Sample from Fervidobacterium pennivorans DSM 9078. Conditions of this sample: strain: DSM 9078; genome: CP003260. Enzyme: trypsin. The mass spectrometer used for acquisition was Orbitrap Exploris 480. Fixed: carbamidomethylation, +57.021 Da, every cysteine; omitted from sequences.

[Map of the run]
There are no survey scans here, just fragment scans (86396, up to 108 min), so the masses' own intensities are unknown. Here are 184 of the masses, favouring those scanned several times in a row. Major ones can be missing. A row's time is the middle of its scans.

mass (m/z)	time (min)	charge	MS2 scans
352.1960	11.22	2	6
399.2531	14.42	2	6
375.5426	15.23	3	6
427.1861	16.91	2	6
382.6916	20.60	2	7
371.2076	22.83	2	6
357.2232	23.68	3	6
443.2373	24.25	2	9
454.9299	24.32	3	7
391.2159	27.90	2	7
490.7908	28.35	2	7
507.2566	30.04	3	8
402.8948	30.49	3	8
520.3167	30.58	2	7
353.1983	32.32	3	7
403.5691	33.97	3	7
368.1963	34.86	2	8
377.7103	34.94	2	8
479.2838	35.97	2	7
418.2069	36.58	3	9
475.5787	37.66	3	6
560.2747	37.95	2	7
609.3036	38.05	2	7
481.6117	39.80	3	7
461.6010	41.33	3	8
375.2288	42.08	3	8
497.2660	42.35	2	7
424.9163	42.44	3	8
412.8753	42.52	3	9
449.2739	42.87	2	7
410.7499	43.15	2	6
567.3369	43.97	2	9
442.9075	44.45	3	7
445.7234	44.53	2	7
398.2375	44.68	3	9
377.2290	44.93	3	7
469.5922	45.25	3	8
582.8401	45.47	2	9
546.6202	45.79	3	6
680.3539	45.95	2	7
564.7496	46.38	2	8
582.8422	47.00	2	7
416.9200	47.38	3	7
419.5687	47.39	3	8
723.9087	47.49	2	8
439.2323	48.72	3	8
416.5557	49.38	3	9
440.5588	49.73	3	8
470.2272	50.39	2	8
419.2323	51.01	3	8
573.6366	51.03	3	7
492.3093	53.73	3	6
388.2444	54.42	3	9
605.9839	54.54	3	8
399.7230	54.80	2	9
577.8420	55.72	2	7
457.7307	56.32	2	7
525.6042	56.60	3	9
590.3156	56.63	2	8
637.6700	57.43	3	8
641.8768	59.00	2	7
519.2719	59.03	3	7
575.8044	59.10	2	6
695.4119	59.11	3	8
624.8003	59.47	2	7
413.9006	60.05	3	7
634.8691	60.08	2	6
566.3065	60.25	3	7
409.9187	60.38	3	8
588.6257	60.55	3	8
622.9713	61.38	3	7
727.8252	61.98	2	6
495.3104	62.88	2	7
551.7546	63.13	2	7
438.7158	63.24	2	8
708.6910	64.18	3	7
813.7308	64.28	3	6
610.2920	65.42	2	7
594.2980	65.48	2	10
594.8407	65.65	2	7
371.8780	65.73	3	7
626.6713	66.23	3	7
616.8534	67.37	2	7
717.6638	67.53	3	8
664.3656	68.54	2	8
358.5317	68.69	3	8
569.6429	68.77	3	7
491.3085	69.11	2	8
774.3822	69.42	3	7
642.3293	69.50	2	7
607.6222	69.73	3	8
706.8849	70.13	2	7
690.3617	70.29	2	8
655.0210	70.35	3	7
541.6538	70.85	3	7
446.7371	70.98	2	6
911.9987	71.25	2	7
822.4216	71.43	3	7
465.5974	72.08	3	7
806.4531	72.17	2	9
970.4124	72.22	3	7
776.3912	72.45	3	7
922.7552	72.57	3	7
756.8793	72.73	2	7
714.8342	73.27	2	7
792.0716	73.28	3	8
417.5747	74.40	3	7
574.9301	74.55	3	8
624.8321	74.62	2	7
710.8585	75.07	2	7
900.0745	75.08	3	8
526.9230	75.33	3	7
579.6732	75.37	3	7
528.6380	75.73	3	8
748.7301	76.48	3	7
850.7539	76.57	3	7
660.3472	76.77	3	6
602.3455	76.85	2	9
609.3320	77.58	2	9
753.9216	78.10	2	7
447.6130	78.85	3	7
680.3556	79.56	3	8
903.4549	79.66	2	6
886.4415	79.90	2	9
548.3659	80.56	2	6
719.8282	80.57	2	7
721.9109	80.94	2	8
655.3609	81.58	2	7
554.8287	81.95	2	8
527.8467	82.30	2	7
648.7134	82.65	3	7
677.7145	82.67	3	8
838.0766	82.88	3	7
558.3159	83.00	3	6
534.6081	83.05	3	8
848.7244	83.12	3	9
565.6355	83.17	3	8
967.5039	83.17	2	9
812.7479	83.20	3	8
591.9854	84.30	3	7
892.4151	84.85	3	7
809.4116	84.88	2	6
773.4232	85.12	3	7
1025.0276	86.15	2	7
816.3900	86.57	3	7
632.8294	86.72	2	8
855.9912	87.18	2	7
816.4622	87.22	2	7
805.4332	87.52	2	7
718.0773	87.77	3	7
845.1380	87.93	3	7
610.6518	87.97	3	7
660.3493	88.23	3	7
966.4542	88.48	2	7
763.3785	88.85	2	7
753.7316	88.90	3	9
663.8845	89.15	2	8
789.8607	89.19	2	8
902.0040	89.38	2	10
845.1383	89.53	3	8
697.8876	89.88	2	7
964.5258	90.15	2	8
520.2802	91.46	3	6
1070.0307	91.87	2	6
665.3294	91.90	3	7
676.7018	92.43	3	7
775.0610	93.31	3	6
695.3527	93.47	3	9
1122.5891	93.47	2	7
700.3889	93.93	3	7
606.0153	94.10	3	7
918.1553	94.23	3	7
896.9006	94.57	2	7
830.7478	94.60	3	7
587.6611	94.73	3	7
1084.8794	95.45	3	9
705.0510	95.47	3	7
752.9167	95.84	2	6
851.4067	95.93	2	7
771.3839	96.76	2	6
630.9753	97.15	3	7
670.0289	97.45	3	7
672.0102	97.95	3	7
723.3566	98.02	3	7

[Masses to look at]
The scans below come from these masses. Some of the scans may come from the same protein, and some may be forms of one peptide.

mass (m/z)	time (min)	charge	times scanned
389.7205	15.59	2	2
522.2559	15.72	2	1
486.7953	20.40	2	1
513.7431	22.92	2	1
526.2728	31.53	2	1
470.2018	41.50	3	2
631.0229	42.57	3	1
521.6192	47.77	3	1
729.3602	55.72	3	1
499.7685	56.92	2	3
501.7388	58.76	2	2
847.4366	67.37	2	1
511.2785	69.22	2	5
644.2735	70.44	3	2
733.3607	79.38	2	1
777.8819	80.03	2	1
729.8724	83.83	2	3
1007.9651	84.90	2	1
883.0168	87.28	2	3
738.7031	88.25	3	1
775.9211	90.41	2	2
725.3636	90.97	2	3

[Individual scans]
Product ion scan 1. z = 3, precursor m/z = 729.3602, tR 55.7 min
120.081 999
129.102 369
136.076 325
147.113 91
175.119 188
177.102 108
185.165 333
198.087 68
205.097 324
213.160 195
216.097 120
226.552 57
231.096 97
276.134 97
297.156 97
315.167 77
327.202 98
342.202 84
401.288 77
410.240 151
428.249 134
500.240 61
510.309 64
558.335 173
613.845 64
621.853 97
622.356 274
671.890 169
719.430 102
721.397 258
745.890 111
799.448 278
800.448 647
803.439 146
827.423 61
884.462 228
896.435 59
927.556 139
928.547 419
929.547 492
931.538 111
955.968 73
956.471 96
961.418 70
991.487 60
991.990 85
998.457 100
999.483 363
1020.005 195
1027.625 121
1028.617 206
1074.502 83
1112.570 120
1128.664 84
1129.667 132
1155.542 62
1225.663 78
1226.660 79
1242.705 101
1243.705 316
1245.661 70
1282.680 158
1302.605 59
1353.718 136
Best hit: FGAEQYHAGLLDYYGRPTK
Conf.: high
Annotation: 120.081 imm(F), 129.102 y1-H2O, 136.076 imm(Y), 147.113 y1, 177.102 a2, 205.097 b2, 276.134 b3, 327.202 y3-H2O, 342.202 int. LLD, 558.335 y5, 721.397 y6, 745.890 y13++, 827.423 y14++, 884.462 y7, 955.968 y16++, 956.471 y16++ iso1, 961.418 b9, 991.487 y17++, 991.990 y17++ iso1, 999.483 y8, 1020.005 y18++, 1074.502 b10, 1112.570 y9, 1225.663 y10, 1226.660 y10 iso1, 1282.680 y11, 1302.605 b12, 1353.718 y12

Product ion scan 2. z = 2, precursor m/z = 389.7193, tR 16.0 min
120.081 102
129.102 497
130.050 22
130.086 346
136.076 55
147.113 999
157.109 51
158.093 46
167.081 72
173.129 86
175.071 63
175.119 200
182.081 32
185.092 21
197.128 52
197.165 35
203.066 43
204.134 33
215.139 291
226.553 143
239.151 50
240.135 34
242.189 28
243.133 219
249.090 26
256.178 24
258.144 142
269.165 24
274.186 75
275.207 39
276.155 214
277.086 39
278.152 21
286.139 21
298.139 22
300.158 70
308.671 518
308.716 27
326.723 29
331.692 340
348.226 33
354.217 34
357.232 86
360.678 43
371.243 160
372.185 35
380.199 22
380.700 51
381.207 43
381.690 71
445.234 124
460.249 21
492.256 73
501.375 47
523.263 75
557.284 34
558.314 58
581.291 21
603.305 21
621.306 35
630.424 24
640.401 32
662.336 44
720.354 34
Best hit: no confident match

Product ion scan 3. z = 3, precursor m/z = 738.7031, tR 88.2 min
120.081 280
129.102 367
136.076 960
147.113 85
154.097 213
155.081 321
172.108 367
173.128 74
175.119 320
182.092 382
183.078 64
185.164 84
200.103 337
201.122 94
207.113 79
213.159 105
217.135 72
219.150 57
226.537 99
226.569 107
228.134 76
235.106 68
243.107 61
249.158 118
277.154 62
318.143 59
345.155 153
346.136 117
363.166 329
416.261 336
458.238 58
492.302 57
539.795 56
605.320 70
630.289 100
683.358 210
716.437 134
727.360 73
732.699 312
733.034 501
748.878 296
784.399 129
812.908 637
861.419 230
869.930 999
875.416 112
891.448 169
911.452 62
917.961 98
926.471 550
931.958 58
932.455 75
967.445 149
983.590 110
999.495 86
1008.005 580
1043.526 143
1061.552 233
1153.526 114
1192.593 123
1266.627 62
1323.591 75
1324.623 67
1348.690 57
Best hit: QAYLNGAMGVMPFRFDQIR
Conf.: high
Annotation: 120.081 imm(F), 136.076 imm(Y), 172.108 a2, 175.119 y1, 182.092 b2-H2O, 183.078 b2-NH3, 200.103 b2, 207.113 int. AY-CO, 228.134 int. LN, 235.106 int. AY, 243.107 int. NGA, 249.158 int. YL-CO, 277.154 int. YL, 345.155 b3-H2O, 346.136 b3-NH3, 363.166 b3, 416.261 y3, 458.238 b4-H2O, 539.795 y8++, 630.289 b6-NH3, 683.358 y11++, 732.699 p-H2O+++, 733.034 p-NH3+++, 748.878 y12++, 784.399 y13++, 812.908 y14++, 861.419 y15-NH3++, 869.930 y15++, 917.961 y16-NH3++, 926.471 y16++, 999.495 y17-NH3++, 1008.005 y17++, 1043.526 y18++, 1061.552 y8-NH3, 1192.593 y9-NH3, 1348.690 y11-NH3

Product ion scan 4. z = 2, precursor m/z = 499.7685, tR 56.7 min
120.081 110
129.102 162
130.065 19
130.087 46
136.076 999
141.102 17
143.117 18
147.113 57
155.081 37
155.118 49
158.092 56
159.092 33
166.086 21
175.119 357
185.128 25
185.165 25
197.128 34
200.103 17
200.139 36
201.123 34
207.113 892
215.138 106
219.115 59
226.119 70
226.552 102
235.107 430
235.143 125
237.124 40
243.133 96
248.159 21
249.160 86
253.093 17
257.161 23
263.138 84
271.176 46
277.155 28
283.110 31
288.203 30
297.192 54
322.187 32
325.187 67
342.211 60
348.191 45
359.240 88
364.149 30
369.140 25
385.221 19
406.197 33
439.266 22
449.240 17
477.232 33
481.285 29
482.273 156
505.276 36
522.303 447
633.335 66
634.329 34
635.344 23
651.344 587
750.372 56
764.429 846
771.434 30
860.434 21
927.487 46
Best hit: AYLEYALR
Conf.: high
Annotation: 136.076 imm(Y), 158.092 y1-NH3, 175.119 y1, 185.128 int. AL, 207.113 a2, 215.138 int. LE-CO, 235.107 b2, 243.133 int. LE, 249.160 int. YL-CO, 271.176 y2-NH3, 277.155 int. YL, 288.203 y2, 342.211 y3-NH3, 348.191 b3, 359.240 y3, 364.149 int. EYA, 406.197 int. YLE, 449.240 a4, 477.232 b4, 505.276 y4-NH3, 522.303 y4, 633.335 y5-H2O, 651.344 y5, 764.429 y6, 927.487 y7

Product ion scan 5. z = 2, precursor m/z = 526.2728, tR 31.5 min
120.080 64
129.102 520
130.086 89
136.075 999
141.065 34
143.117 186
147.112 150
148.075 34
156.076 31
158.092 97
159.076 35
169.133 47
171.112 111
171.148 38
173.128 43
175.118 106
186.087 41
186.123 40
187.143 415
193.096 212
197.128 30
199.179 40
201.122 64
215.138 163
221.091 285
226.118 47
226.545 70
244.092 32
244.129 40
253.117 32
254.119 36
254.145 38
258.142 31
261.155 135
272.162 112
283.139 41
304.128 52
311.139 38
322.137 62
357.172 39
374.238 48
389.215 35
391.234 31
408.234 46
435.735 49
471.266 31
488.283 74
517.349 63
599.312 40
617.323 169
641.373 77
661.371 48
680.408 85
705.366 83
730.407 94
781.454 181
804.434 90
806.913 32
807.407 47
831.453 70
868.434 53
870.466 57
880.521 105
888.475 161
Best hit: YGTIENLNK
Conf.: high
Annotation: 129.102 y1-H2O, 130.086 y1-NH3, 136.075 imm(Y), 141.065 int. GT-H2O, 147.112 y1, 159.076 int. GT, 187.143 int. TI-CO, 193.096 a2, 197.128 int. TI-H2O, 215.138 int. TI, 221.091 b2, 244.092 int. EN, 244.129 y2-NH3, 261.155 y2, 304.128 b3-H2O, 322.137 b3, 374.238 y3, 435.735 y8-H2O++, 488.283 y4, 599.312 y5-H2O, 617.323 y5, 730.407 y6, 831.453 y7, 870.466 y8-H2O, 888.475 y8

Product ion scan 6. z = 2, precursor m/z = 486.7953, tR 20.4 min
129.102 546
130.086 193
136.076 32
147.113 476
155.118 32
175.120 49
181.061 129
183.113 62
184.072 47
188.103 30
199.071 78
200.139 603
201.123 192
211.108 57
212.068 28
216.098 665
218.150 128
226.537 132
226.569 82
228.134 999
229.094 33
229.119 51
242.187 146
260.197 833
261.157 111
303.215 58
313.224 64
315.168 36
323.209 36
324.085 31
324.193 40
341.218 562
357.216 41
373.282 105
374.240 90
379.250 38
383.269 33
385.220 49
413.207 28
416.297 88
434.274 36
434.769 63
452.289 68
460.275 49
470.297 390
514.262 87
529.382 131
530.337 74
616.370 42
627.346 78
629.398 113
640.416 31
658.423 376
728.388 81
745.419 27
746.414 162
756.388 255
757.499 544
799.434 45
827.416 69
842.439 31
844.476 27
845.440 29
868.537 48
Best hit: SQVEIIRK
Conf.: high
Annotation: 129.102 y1-H2O, 130.086 y1-NH3, 147.113 y1, 188.103 a2, 199.071 b2-NH3, 216.098 b2, 303.215 y2, 315.168 b3, 379.250 y6++, 416.297 y3, 434.274 y7-H2O++, 434.769 y7-NH3++, 529.382 y4, 640.416 y5-H2O, 658.423 y5, 757.499 y6, 868.537 y7-NH3

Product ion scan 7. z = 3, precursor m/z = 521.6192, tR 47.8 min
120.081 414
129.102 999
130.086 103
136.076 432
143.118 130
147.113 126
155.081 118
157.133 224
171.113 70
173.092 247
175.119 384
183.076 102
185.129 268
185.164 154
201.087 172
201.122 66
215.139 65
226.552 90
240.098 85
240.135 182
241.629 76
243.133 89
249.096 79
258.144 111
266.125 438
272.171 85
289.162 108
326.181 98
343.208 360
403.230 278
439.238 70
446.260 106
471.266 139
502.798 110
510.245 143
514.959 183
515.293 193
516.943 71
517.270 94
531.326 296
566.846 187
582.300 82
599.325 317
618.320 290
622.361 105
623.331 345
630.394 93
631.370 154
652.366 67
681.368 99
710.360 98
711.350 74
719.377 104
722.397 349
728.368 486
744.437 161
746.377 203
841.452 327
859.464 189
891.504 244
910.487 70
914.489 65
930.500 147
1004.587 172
Best hit: HQPFLVIEQQPAR
Conf.: high
Annotation: 120.081 imm(F), 175.119 y1, 249.096 b2-NH3, 266.125 b2, 326.181 y3-NH3, 343.208 y3, 471.266 y4, 510.245 b4, 582.300 y5-NH3, 599.325 y5, 623.331 b5, 710.360 y6-H2O, 722.397 b6, 728.368 y6, 841.452 y7
Probably mixed in: EAVEKLFNVKVER (3+), giving 201.087 b2, 403.230 y3, 531.326 y4, 630.394 y5, 744.437 y6, 891.504 y7, 1004.587 y8

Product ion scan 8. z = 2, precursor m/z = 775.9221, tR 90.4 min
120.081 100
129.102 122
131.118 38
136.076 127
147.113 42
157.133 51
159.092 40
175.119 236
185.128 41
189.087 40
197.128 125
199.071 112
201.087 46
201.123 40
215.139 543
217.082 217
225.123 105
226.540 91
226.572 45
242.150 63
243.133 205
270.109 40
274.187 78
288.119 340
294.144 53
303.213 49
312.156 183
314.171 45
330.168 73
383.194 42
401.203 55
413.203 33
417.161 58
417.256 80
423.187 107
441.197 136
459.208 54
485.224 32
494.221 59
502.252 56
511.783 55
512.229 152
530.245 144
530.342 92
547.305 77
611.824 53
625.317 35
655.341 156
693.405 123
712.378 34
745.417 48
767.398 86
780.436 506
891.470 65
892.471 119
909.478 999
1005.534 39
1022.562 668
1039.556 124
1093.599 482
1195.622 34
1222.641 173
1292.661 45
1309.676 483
Best hit: unknown

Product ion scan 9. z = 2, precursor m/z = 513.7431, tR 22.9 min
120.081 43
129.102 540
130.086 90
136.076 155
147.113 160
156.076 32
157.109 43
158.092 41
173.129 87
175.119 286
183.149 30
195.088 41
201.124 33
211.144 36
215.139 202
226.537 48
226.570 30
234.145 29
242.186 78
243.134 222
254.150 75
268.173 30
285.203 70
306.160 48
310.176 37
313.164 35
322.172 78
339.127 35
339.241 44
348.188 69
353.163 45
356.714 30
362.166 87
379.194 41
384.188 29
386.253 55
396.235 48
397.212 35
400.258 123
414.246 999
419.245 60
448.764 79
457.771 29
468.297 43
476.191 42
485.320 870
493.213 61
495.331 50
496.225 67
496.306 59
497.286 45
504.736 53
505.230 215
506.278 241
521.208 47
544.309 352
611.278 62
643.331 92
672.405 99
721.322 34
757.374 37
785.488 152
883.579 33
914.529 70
Best hit: (pyro)-QSANHSLMR
Conf.: high
Annotation: 157.109 y1-H2O, 158.092 y1-NH3, 175.119 y1, 306.160 y2, 313.164 y5-H2O++, 322.172 y5++, 379.194 y6++, 419.245 y3, 493.213 a5, 504.736 p-H2O++, 505.230 p-NH3++, 506.278 y4, 521.208 b5, 643.331 y5, 721.322 b7, 757.374 y6
Probably mixed in: IELKPVNSK (2+), giving 147.113 y1, 234.145 y2, 243.134 b2, 348.188 y3, 544.309 y5, 672.405 y6, 785.488 y7, 914.529 y8

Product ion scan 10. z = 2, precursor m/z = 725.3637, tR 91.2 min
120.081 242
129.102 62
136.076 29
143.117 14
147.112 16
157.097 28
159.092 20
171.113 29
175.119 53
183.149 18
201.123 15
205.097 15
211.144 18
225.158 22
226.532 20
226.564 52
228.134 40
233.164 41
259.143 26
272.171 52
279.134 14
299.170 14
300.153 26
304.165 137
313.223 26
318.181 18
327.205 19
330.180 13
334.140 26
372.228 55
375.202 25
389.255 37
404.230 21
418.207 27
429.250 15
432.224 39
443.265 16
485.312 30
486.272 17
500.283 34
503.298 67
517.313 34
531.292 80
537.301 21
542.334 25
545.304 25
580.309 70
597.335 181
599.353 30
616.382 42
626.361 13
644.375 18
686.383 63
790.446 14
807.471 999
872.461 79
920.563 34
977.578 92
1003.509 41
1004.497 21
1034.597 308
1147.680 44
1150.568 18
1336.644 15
Best hit: IGEFMWSVVEPR
Conf.: high
Annotation: 120.081 imm(F), 143.117 a2, 159.092 imm(W), 171.113 b2, 175.119 y1, 272.171 y2, 300.153 b3, 500.283 y4, 599.353 y5, 686.383 y6, 872.461 y7, 1003.509 y8, 1150.568 y9, 1336.644 y11
Probably mixed in: VGFIGGIPIPPVER (2+), giving 157.097 b2, 304.165 b3, 531.292 b6, 597.335 y5, 644.375 b7, 807.471 y7, 977.578 y9, 1034.597 y10, 1147.680 b12

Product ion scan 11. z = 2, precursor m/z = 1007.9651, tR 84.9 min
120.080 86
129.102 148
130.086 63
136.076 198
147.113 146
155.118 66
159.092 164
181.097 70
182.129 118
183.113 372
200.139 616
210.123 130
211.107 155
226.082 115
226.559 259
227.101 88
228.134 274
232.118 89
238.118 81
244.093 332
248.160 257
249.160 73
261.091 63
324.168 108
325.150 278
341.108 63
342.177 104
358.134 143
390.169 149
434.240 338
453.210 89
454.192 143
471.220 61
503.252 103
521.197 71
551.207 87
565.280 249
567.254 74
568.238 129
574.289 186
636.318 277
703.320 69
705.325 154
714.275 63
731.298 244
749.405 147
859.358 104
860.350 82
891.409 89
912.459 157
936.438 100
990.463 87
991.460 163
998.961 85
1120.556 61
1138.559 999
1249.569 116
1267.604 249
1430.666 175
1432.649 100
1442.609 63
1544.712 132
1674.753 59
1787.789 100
Best hit: QVNENYEPEYLAMWTK
Conf.: high
Annotation: 129.102 y1-H2O, 130.086 y1-NH3, 136.076 imm(Y), 147.113 y1, 159.092 imm(W), 200.139 a2, 210.123 b2-H2O, 211.107 b2-NH3, 226.082 int. NE-H2O, 227.101 int. EP, 228.134 b2, 244.093 int. NE, 248.160 y2, 324.168 b3-H2O, 325.150 b3-NH3, 342.177 b3, 358.134 int. NEN, 390.169 int. YEP, 434.240 y3, 453.210 b4-H2O, 454.192 b4-NH3, 471.220 b4, 503.252 int. PEYL, 521.197 int. NENY, 565.280 y4, 567.254 b5-H2O, 568.238 b5-NH3, 574.289 int. PEYLA, 636.318 y5, 705.325 int. PEYLAM, 731.298 b6-NH3, 749.405 y6, 859.358 b7-H2O, 860.350 b7-NH3, 912.459 y7, 998.961 p-H2O++, 1120.556 y9-H2O, 1138.559 y9, 1267.604 y10, 1430.666 y11, 1432.649 b12-H2O, 1544.712 y12, 1787.789 y14

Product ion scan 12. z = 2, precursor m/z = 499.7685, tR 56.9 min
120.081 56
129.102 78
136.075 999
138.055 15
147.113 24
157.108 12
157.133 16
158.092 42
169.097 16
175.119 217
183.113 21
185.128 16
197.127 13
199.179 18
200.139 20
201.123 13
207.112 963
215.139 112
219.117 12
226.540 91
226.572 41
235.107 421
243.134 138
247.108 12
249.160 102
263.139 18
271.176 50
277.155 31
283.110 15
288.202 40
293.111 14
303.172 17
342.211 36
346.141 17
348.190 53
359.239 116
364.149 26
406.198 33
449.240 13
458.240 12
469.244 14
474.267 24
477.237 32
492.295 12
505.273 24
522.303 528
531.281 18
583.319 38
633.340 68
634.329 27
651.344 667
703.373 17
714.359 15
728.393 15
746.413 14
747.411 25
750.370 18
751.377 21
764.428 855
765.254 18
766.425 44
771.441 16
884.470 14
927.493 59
Same precursor as scan 4 and at about the same time. Shared peaks include scan 4's b4, y1, y2, y3, y4, y5, y6 and y7.
Best hit: AYLEYALR
Conf.: high
Annotation: 136.075 imm(Y), 157.108 y1-H2O, 157.133 int. AL-CO, 158.092 y1-NH3, 175.119 y1, 185.128 int. AL, 207.112 a2, 215.139 int. LE-CO, 235.107 b2, 243.134 int. LE, 249.160 int. YL-CO, 271.176 y2-NH3, 277.155 int. YL, 288.202 y2, 293.111 int. EY, 342.211 y3-NH3, 346.141 int. EYA-H2O, 348.190 b3, 359.239 y3, 364.149 int. EYA, 406.198 int. YLE, 449.240 a4, 477.237 b4, 505.273 y4-NH3, 522.303 y4, 633.340 y5-H2O, 651.344 y5, 746.413 y6-H2O, 764.428 y6, 927.493 y7

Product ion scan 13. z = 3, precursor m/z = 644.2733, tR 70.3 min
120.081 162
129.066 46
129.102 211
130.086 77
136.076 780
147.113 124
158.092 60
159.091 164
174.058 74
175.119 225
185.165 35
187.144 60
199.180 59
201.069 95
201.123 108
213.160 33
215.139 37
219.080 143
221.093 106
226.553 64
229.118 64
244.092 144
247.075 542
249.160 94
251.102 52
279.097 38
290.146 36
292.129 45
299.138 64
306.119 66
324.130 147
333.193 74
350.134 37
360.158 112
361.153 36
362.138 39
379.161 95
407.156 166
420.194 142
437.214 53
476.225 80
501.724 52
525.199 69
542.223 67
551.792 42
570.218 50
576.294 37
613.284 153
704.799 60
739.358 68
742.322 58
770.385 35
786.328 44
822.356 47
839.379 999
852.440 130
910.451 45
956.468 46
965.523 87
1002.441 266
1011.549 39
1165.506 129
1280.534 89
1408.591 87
Best hit: MDIYGADYYPEHWDR
Conf.: high
Annotation: 129.066 int. GA, 136.076 imm(Y), 158.092 y1-NH3, 159.091 imm(W), 175.119 y1, 201.123 int. DI-CO, 219.080 a2, 221.093 int. YG, 229.118 int. DI, 244.092 int. GAD, 247.075 b2, 251.102 int. DY-CO, 279.097 int. DY, 290.146 y2, 292.129 int. YGA, 350.134 int. ADY, 360.158 b3, 407.156 int. YGAD, 420.194 y6++, 476.225 y3, 501.724 y7++, 613.284 y4, 704.799 y11++, 742.322 y5, 786.328 y12++, 822.356 y6-NH3, 839.379 y6, 1002.441 y7, 1165.506 y8, 1280.534 y9, 1408.591 y11

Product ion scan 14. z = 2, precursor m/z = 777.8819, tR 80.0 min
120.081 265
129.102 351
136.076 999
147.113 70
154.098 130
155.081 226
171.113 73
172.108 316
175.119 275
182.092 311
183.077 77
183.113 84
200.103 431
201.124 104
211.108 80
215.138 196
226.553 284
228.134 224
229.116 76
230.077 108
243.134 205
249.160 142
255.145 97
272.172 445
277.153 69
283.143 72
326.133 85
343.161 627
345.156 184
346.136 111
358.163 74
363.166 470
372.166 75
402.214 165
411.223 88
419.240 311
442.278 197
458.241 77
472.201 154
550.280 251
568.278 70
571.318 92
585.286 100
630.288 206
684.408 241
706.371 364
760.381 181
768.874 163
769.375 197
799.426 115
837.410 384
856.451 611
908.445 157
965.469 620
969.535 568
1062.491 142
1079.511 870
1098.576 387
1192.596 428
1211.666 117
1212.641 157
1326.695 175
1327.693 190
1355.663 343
Compared with scan 3, this peptide measures about 659.34 Da lighter. Shared peaks include that scan's b2, b3 and y1.
Best hit: QAYLNGAMGVMPFR
Conf.: fairly high
Annotation: 120.081 imm(F), 136.076 imm(Y), 172.108 a2, 175.119 y1, 182.092 b2-H2O, 183.077 b2-NH3, 200.103 b2, 228.134 int. LN, 249.160 int. YL-CO, 277.153 int. YL, 345.156 b3-H2O, 346.136 b3-NH3, 363.166 b3, 402.214 y3-NH3, 419.240 y3, 458.241 b4-H2O, 550.280 y4, 630.288 b6-NH3, 706.371 y6, 768.874 p-H2O++, 769.375 p-NH3++, 837.410 y7, 908.445 y8, 965.469 y9, 1062.491 y10-NH3, 1079.511 y10, 1192.596 y11, 1355.663 y12

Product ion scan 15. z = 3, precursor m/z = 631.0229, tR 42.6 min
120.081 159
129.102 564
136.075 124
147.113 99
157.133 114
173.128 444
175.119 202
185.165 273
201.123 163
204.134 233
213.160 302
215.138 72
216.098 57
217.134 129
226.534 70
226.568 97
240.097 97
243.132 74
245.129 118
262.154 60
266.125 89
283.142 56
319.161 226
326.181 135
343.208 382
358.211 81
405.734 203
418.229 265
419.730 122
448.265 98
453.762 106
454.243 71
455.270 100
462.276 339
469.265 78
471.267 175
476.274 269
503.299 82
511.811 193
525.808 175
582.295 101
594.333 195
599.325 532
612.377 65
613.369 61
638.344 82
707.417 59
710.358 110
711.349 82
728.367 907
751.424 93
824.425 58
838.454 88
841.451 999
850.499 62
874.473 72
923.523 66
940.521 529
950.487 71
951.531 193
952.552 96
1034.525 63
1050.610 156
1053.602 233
Against scan 7, this peptide measures about 328.21 Da heavier. Shared peaks include scan 7's y1, y3, y4, y5, y6 and y7. Moved by the same mass: scan 7's b2 to 594.333 (b5 here), b4 to 838.454 (b7 here), b5 to 951.531 (b8 here), b6 to 1050.610 (b9 here).
Best hit: SLKHQPFLVIEQQPAR
Conf.: high
Annotation: 120.081 imm(F), 173.128 a2, 175.119 y1, 185.165 int. LV-CO, 201.123 b2, 213.160 int. LV, 215.138 int. IE-CO, 217.134 int. PF-CO, 243.132 int. IE, 245.129 int. PF, 266.125 int. HQ, 326.181 y3-NH3, 343.208 y3, 358.211 int. PFL, 419.730 b7++, 448.265 b4-H2O, 454.243 y4-NH3, 471.267 y4, 476.274 b8++, 525.808 b9++, 582.295 y5-NH3, 594.333 b5, 599.325 y5, 710.358 y6-H2O, 728.367 y6, 824.425 y7-NH3, 838.454 b7, 841.451 y7, 940.521 y8, 951.531 b8, 1050.610 b9, 1053.602 y9

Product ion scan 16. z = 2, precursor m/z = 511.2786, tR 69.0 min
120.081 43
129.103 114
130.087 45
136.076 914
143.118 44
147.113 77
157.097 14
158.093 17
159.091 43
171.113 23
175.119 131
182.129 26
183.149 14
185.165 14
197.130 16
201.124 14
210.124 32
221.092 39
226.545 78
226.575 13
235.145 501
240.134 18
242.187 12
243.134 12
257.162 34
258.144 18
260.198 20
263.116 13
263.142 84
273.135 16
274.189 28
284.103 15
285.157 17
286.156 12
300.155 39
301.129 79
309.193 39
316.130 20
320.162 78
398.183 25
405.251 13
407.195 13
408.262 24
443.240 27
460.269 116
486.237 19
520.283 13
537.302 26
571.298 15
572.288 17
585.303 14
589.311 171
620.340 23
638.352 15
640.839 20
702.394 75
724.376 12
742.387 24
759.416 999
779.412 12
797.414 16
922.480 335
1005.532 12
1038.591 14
Best hit: VYGIEWVR
Conf.: high
Annotation: 136.076 imm(Y), 143.118 int. GI-CO, 158.093 y1-NH3, 159.091 imm(W), 171.113 int. GI, 175.119 y1, 221.092 int. YG, 235.145 a2, 243.134 int. IE, 257.162 y2-NH3, 263.142 b2, 274.189 y2, 286.156 y4-H2O++, 300.155 int. GIE, 316.130 int. EW, 320.162 b3, 443.240 y3-NH3, 460.269 y3, 486.237 int. GIEW, 571.298 y4-H2O, 572.288 y4-NH3, 589.311 y4, 702.394 y5, 742.387 y6-NH3, 759.416 y6, 922.480 y7

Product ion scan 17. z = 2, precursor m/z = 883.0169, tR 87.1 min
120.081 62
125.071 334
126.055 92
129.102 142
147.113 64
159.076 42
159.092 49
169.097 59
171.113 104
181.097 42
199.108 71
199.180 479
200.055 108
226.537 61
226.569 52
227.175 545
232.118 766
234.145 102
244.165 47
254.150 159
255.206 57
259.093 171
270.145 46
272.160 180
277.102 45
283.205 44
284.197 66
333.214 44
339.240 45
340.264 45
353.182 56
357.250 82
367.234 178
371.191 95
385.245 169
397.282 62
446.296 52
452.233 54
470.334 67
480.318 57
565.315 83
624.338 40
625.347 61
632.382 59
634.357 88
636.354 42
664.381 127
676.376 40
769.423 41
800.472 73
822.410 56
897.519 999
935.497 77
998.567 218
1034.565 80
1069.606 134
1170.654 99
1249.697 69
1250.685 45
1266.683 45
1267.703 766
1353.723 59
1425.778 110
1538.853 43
Best hit: IILGTPTATPPAWLVSK
Conf.: high
Annotation: 129.102 y1-H2O, 147.113 y1, 159.076 int. GT, 159.092 imm(W), 169.097 int. PA, 171.113 int. LG, 181.097 int. TP-H2O, 199.108 int. TP, 199.180 a2, 227.175 b2, 234.145 y2, 254.150 int. LGT-H2O, 270.145 int. PTA, 272.160 int. LGT, 284.197 int. ILG, 333.214 y3, 340.264 b3, 371.191 int. TPTA, 385.245 int. ILGT, 397.282 b4, 446.296 y4, 452.233 int. PPAW, 480.318 b5-H2O, 565.315 int. PPAWL, 625.347 y12-H2O++, 632.382 y5, 634.357 y12++, 664.381 int. PPAWLV, 676.376 y13-NH3++, 800.472 y7, 897.519 y8, 998.567 y9, 1069.606 y10, 1170.654 y11, 1249.697 y12-H2O, 1250.685 y12-NH3, 1267.703 y12, 1425.778 y14, 1538.853 y15

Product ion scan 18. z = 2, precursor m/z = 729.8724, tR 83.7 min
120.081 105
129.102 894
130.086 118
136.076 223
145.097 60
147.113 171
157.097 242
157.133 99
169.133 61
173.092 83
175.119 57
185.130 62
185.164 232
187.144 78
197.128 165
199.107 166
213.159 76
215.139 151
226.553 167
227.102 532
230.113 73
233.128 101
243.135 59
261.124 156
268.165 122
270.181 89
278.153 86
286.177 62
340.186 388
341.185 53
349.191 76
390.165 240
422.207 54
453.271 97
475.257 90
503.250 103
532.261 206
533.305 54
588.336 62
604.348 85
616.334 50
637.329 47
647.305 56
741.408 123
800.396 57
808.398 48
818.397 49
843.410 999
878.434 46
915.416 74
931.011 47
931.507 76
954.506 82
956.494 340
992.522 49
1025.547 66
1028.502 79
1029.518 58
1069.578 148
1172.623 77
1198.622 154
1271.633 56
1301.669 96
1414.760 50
Best hit: YPEILPVDWNGR
Conf.: high
Annotation: 136.076 imm(Y), 175.119 y1, 233.128 a2, 261.124 b2, 340.186 int. PEI, 390.165 b3, 422.207 y7++, 453.271 int. PEIL, 475.257 a4, 503.250 b4, 532.261 y4, 588.336 a5, 616.334 b5, 843.410 y7, 956.494 y8, 1069.578 y9, 1198.622 y10

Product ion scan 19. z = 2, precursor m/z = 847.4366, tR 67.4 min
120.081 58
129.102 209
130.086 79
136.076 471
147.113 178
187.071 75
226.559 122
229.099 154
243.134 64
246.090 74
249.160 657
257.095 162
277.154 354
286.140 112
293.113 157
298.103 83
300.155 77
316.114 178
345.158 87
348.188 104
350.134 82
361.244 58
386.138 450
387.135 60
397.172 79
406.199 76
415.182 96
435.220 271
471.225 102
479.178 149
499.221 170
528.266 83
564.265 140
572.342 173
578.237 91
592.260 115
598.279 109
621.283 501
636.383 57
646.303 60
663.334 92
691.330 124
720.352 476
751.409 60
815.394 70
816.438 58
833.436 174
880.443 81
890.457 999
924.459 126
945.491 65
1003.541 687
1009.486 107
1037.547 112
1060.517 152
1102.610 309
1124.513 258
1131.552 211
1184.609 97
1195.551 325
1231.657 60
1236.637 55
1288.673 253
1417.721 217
Best hit: unidentified

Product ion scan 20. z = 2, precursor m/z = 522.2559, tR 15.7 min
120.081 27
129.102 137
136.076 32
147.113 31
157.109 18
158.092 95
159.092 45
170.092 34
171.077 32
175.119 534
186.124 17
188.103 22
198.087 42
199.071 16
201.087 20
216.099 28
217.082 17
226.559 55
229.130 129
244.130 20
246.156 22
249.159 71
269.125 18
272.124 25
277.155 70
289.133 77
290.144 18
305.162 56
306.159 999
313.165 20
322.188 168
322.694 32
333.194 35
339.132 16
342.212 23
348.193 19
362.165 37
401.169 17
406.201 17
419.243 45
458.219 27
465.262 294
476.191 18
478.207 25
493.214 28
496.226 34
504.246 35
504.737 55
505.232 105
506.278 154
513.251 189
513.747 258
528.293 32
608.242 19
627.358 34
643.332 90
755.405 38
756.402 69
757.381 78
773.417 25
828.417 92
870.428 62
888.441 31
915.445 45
Relative to scan 9, this peptide measures about 17.03 Da heavier. The peaks in common include that scan's y1, y2, y3, y4, y5 and y6.
Best hit: QSANHSLMR
Conf.: high
Annotation: 157.109 y1-H2O, 158.092 y1-NH3, 175.119 y1, 188.103 a2, 198.087 b2-H2O, 199.071 b2-NH3, 216.099 b2, 269.125 b3-H2O, 289.133 y2-NH3, 306.159 y2, 313.165 y5-H2O++, 406.201 y7-NH3++, 419.243 y3, 458.219 y8++, 506.278 y4, 513.251 p-H2O++, 513.747 p-NH3++, 608.242 b6-NH3, 643.332 y5, 757.381 y6, 828.417 y7, 915.445 y8

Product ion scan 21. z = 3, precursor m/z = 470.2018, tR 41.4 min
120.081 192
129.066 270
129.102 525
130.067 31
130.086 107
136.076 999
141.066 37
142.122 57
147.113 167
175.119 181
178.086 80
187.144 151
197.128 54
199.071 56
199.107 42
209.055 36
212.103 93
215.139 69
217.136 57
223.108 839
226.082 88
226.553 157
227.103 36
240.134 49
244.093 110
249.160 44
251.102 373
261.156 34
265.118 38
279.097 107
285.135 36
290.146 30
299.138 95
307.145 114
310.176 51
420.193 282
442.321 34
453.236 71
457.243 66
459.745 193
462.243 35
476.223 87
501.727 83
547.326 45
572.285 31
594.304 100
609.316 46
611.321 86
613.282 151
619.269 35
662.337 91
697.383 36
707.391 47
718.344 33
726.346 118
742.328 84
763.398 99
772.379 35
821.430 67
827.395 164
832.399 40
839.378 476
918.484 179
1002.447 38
Relative to scan 13, this peptide measures about 522.21 Da lighter. The peaks in common include that scan's y2, y3, y4, y5, y6, y6++, y7 and y7++.
Best hit: GADYYPEHWDR
Conf.: high
Annotation: 129.066 b2, 136.076 imm(Y), 175.119 y1, 226.082 b3-H2O, 244.093 b3, 290.146 y2, 307.145 y4++, 420.193 y6++, 476.223 y3, 501.727 y7++, 613.282 y4, 742.328 y5, 839.378 y6, 1002.447 y7

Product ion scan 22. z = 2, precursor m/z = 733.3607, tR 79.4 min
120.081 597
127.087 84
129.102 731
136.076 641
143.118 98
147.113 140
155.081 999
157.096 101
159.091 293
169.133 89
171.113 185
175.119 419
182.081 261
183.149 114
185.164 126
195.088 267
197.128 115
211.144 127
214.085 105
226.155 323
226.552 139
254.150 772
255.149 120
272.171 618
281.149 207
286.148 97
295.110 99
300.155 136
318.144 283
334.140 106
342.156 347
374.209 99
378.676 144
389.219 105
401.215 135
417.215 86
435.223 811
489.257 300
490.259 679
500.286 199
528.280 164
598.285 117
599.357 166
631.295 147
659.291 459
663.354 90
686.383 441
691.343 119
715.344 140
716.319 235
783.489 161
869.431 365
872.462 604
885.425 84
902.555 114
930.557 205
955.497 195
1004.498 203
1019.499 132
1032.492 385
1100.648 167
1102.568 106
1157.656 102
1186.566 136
Compared with scan 10, the neutral mass is about 15.99 Da heavier. Recurring here: scan 10's b2, b3, y1, y2, y4, y6 and y7. Shifted by that mass: scan 10's y8 to 1019.499.
Best hit: IGEFM(ox)WSVVEPR
Conf.: high
Annotation: 120.081 imm(F), 143.118 a2, 159.091 imm(W), 171.113 b2, 175.119 y1, 272.171 y2, 300.155 b3, 334.140 int. GEF, 401.215 y3, 500.286 y4, 686.383 y6, 872.462 y7, 955.497 y8-CH4SO, 1019.499 y8, 1102.568 y9-CH4SO

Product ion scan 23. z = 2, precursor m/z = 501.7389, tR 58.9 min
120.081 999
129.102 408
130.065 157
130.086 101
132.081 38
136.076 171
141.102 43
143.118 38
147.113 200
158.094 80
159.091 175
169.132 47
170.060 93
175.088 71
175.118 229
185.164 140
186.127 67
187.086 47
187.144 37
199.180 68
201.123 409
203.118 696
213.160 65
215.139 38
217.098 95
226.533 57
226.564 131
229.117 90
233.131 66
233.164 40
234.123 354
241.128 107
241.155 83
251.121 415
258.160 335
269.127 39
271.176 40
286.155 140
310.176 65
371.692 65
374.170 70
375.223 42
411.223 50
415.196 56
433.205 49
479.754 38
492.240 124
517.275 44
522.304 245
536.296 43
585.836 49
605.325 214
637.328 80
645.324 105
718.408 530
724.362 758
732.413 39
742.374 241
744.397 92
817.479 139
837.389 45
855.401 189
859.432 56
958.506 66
Best hit: FMSDSFIR
Conf.: high
Annotation: 120.081 imm(F), 158.094 y1-NH3, 175.118 y1, 251.121 a2, 271.176 y2-NH3, 522.304 y4, 637.328 y5, 724.362 y6, 837.389 y7-H2O, 855.401 y7
Probably mixed in: WVIISTER (2+), giving 286.155 b2, 492.240 y4, 605.325 y5, 718.408 y6, 817.479 y7

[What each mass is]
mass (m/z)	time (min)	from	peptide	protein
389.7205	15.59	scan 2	unassigned	-
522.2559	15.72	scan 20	QSANHSLMR	Beta-galactosidase (H9UBS1)
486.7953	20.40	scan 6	SQVEIIRK	Beta-galactosidase (H9UBS1)
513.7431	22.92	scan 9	(pyro)-QSANHSLMR	Beta-galactosidase (H9UBS1)
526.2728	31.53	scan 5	YGTIENLNK	Beta-galactosidase (H9UBS1)
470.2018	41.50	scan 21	GADYYPEHWDR	Beta-galactosidase (H9UBS1)
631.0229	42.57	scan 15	SLKHQPFLVIEQQPAR	Beta-galactosidase (H9UBS1)
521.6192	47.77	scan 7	HQPFLVIEQQPAR	Beta-galactosidase (H9UBS1)
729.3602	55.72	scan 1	FGAEQYHAGLLDYYGRPTK	Beta-galactosidase (H9UBS1)
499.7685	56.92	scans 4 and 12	AYLEYALR	Beta-galactosidase (H9UBS1)
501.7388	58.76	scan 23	FMSDSFIR	Beta-galactosidase (H9UBS1)
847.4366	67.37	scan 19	unassigned	-
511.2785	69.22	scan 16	VYGIEWVR	Beta-galactosidase (H9UBS1)
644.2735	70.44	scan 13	MDIYGADYYPEHWDR	Beta-galactosidase (H9UBS1)
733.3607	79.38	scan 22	IGEFM(ox)WSVVEPR	Beta-galactosidase (H9UBS1)
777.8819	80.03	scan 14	QAYLNGAMGVMPFR	Beta-galactosidase (H9UBS1)
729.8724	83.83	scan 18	YPEILPVDWNGR	Beta-galactosidase (H9UBS1)
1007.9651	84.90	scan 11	QVNENYEPEYLAMWTK	Beta-galactosidase (H9UBS1)
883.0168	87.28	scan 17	IILGTPTATPPAWLVSK	Beta-galactosidase (H9UBS1)
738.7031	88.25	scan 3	QAYLNGAMGVMPFRFDQIR	Beta-galactosidase (H9UBS1)
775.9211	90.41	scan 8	unassigned	-
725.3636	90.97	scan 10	IGEFMWSVVEPR	Beta-galactosidase (H9UBS1)

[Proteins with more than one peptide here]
- Scans 1, 3, 4, 5, 6, 7, 9, 10, 11, 12, 13, 14, 15, 16, 17, 18, 20, 21, 22 and 23: 17 peptides of Beta-galactosidase (Ferpe_0848, H9UBS1). These scans cover residues 1-15, 27-46, 69-97, 113-120, 167-175, 213-220, 224-231, 276-300 and 305-358 of its 614 residues.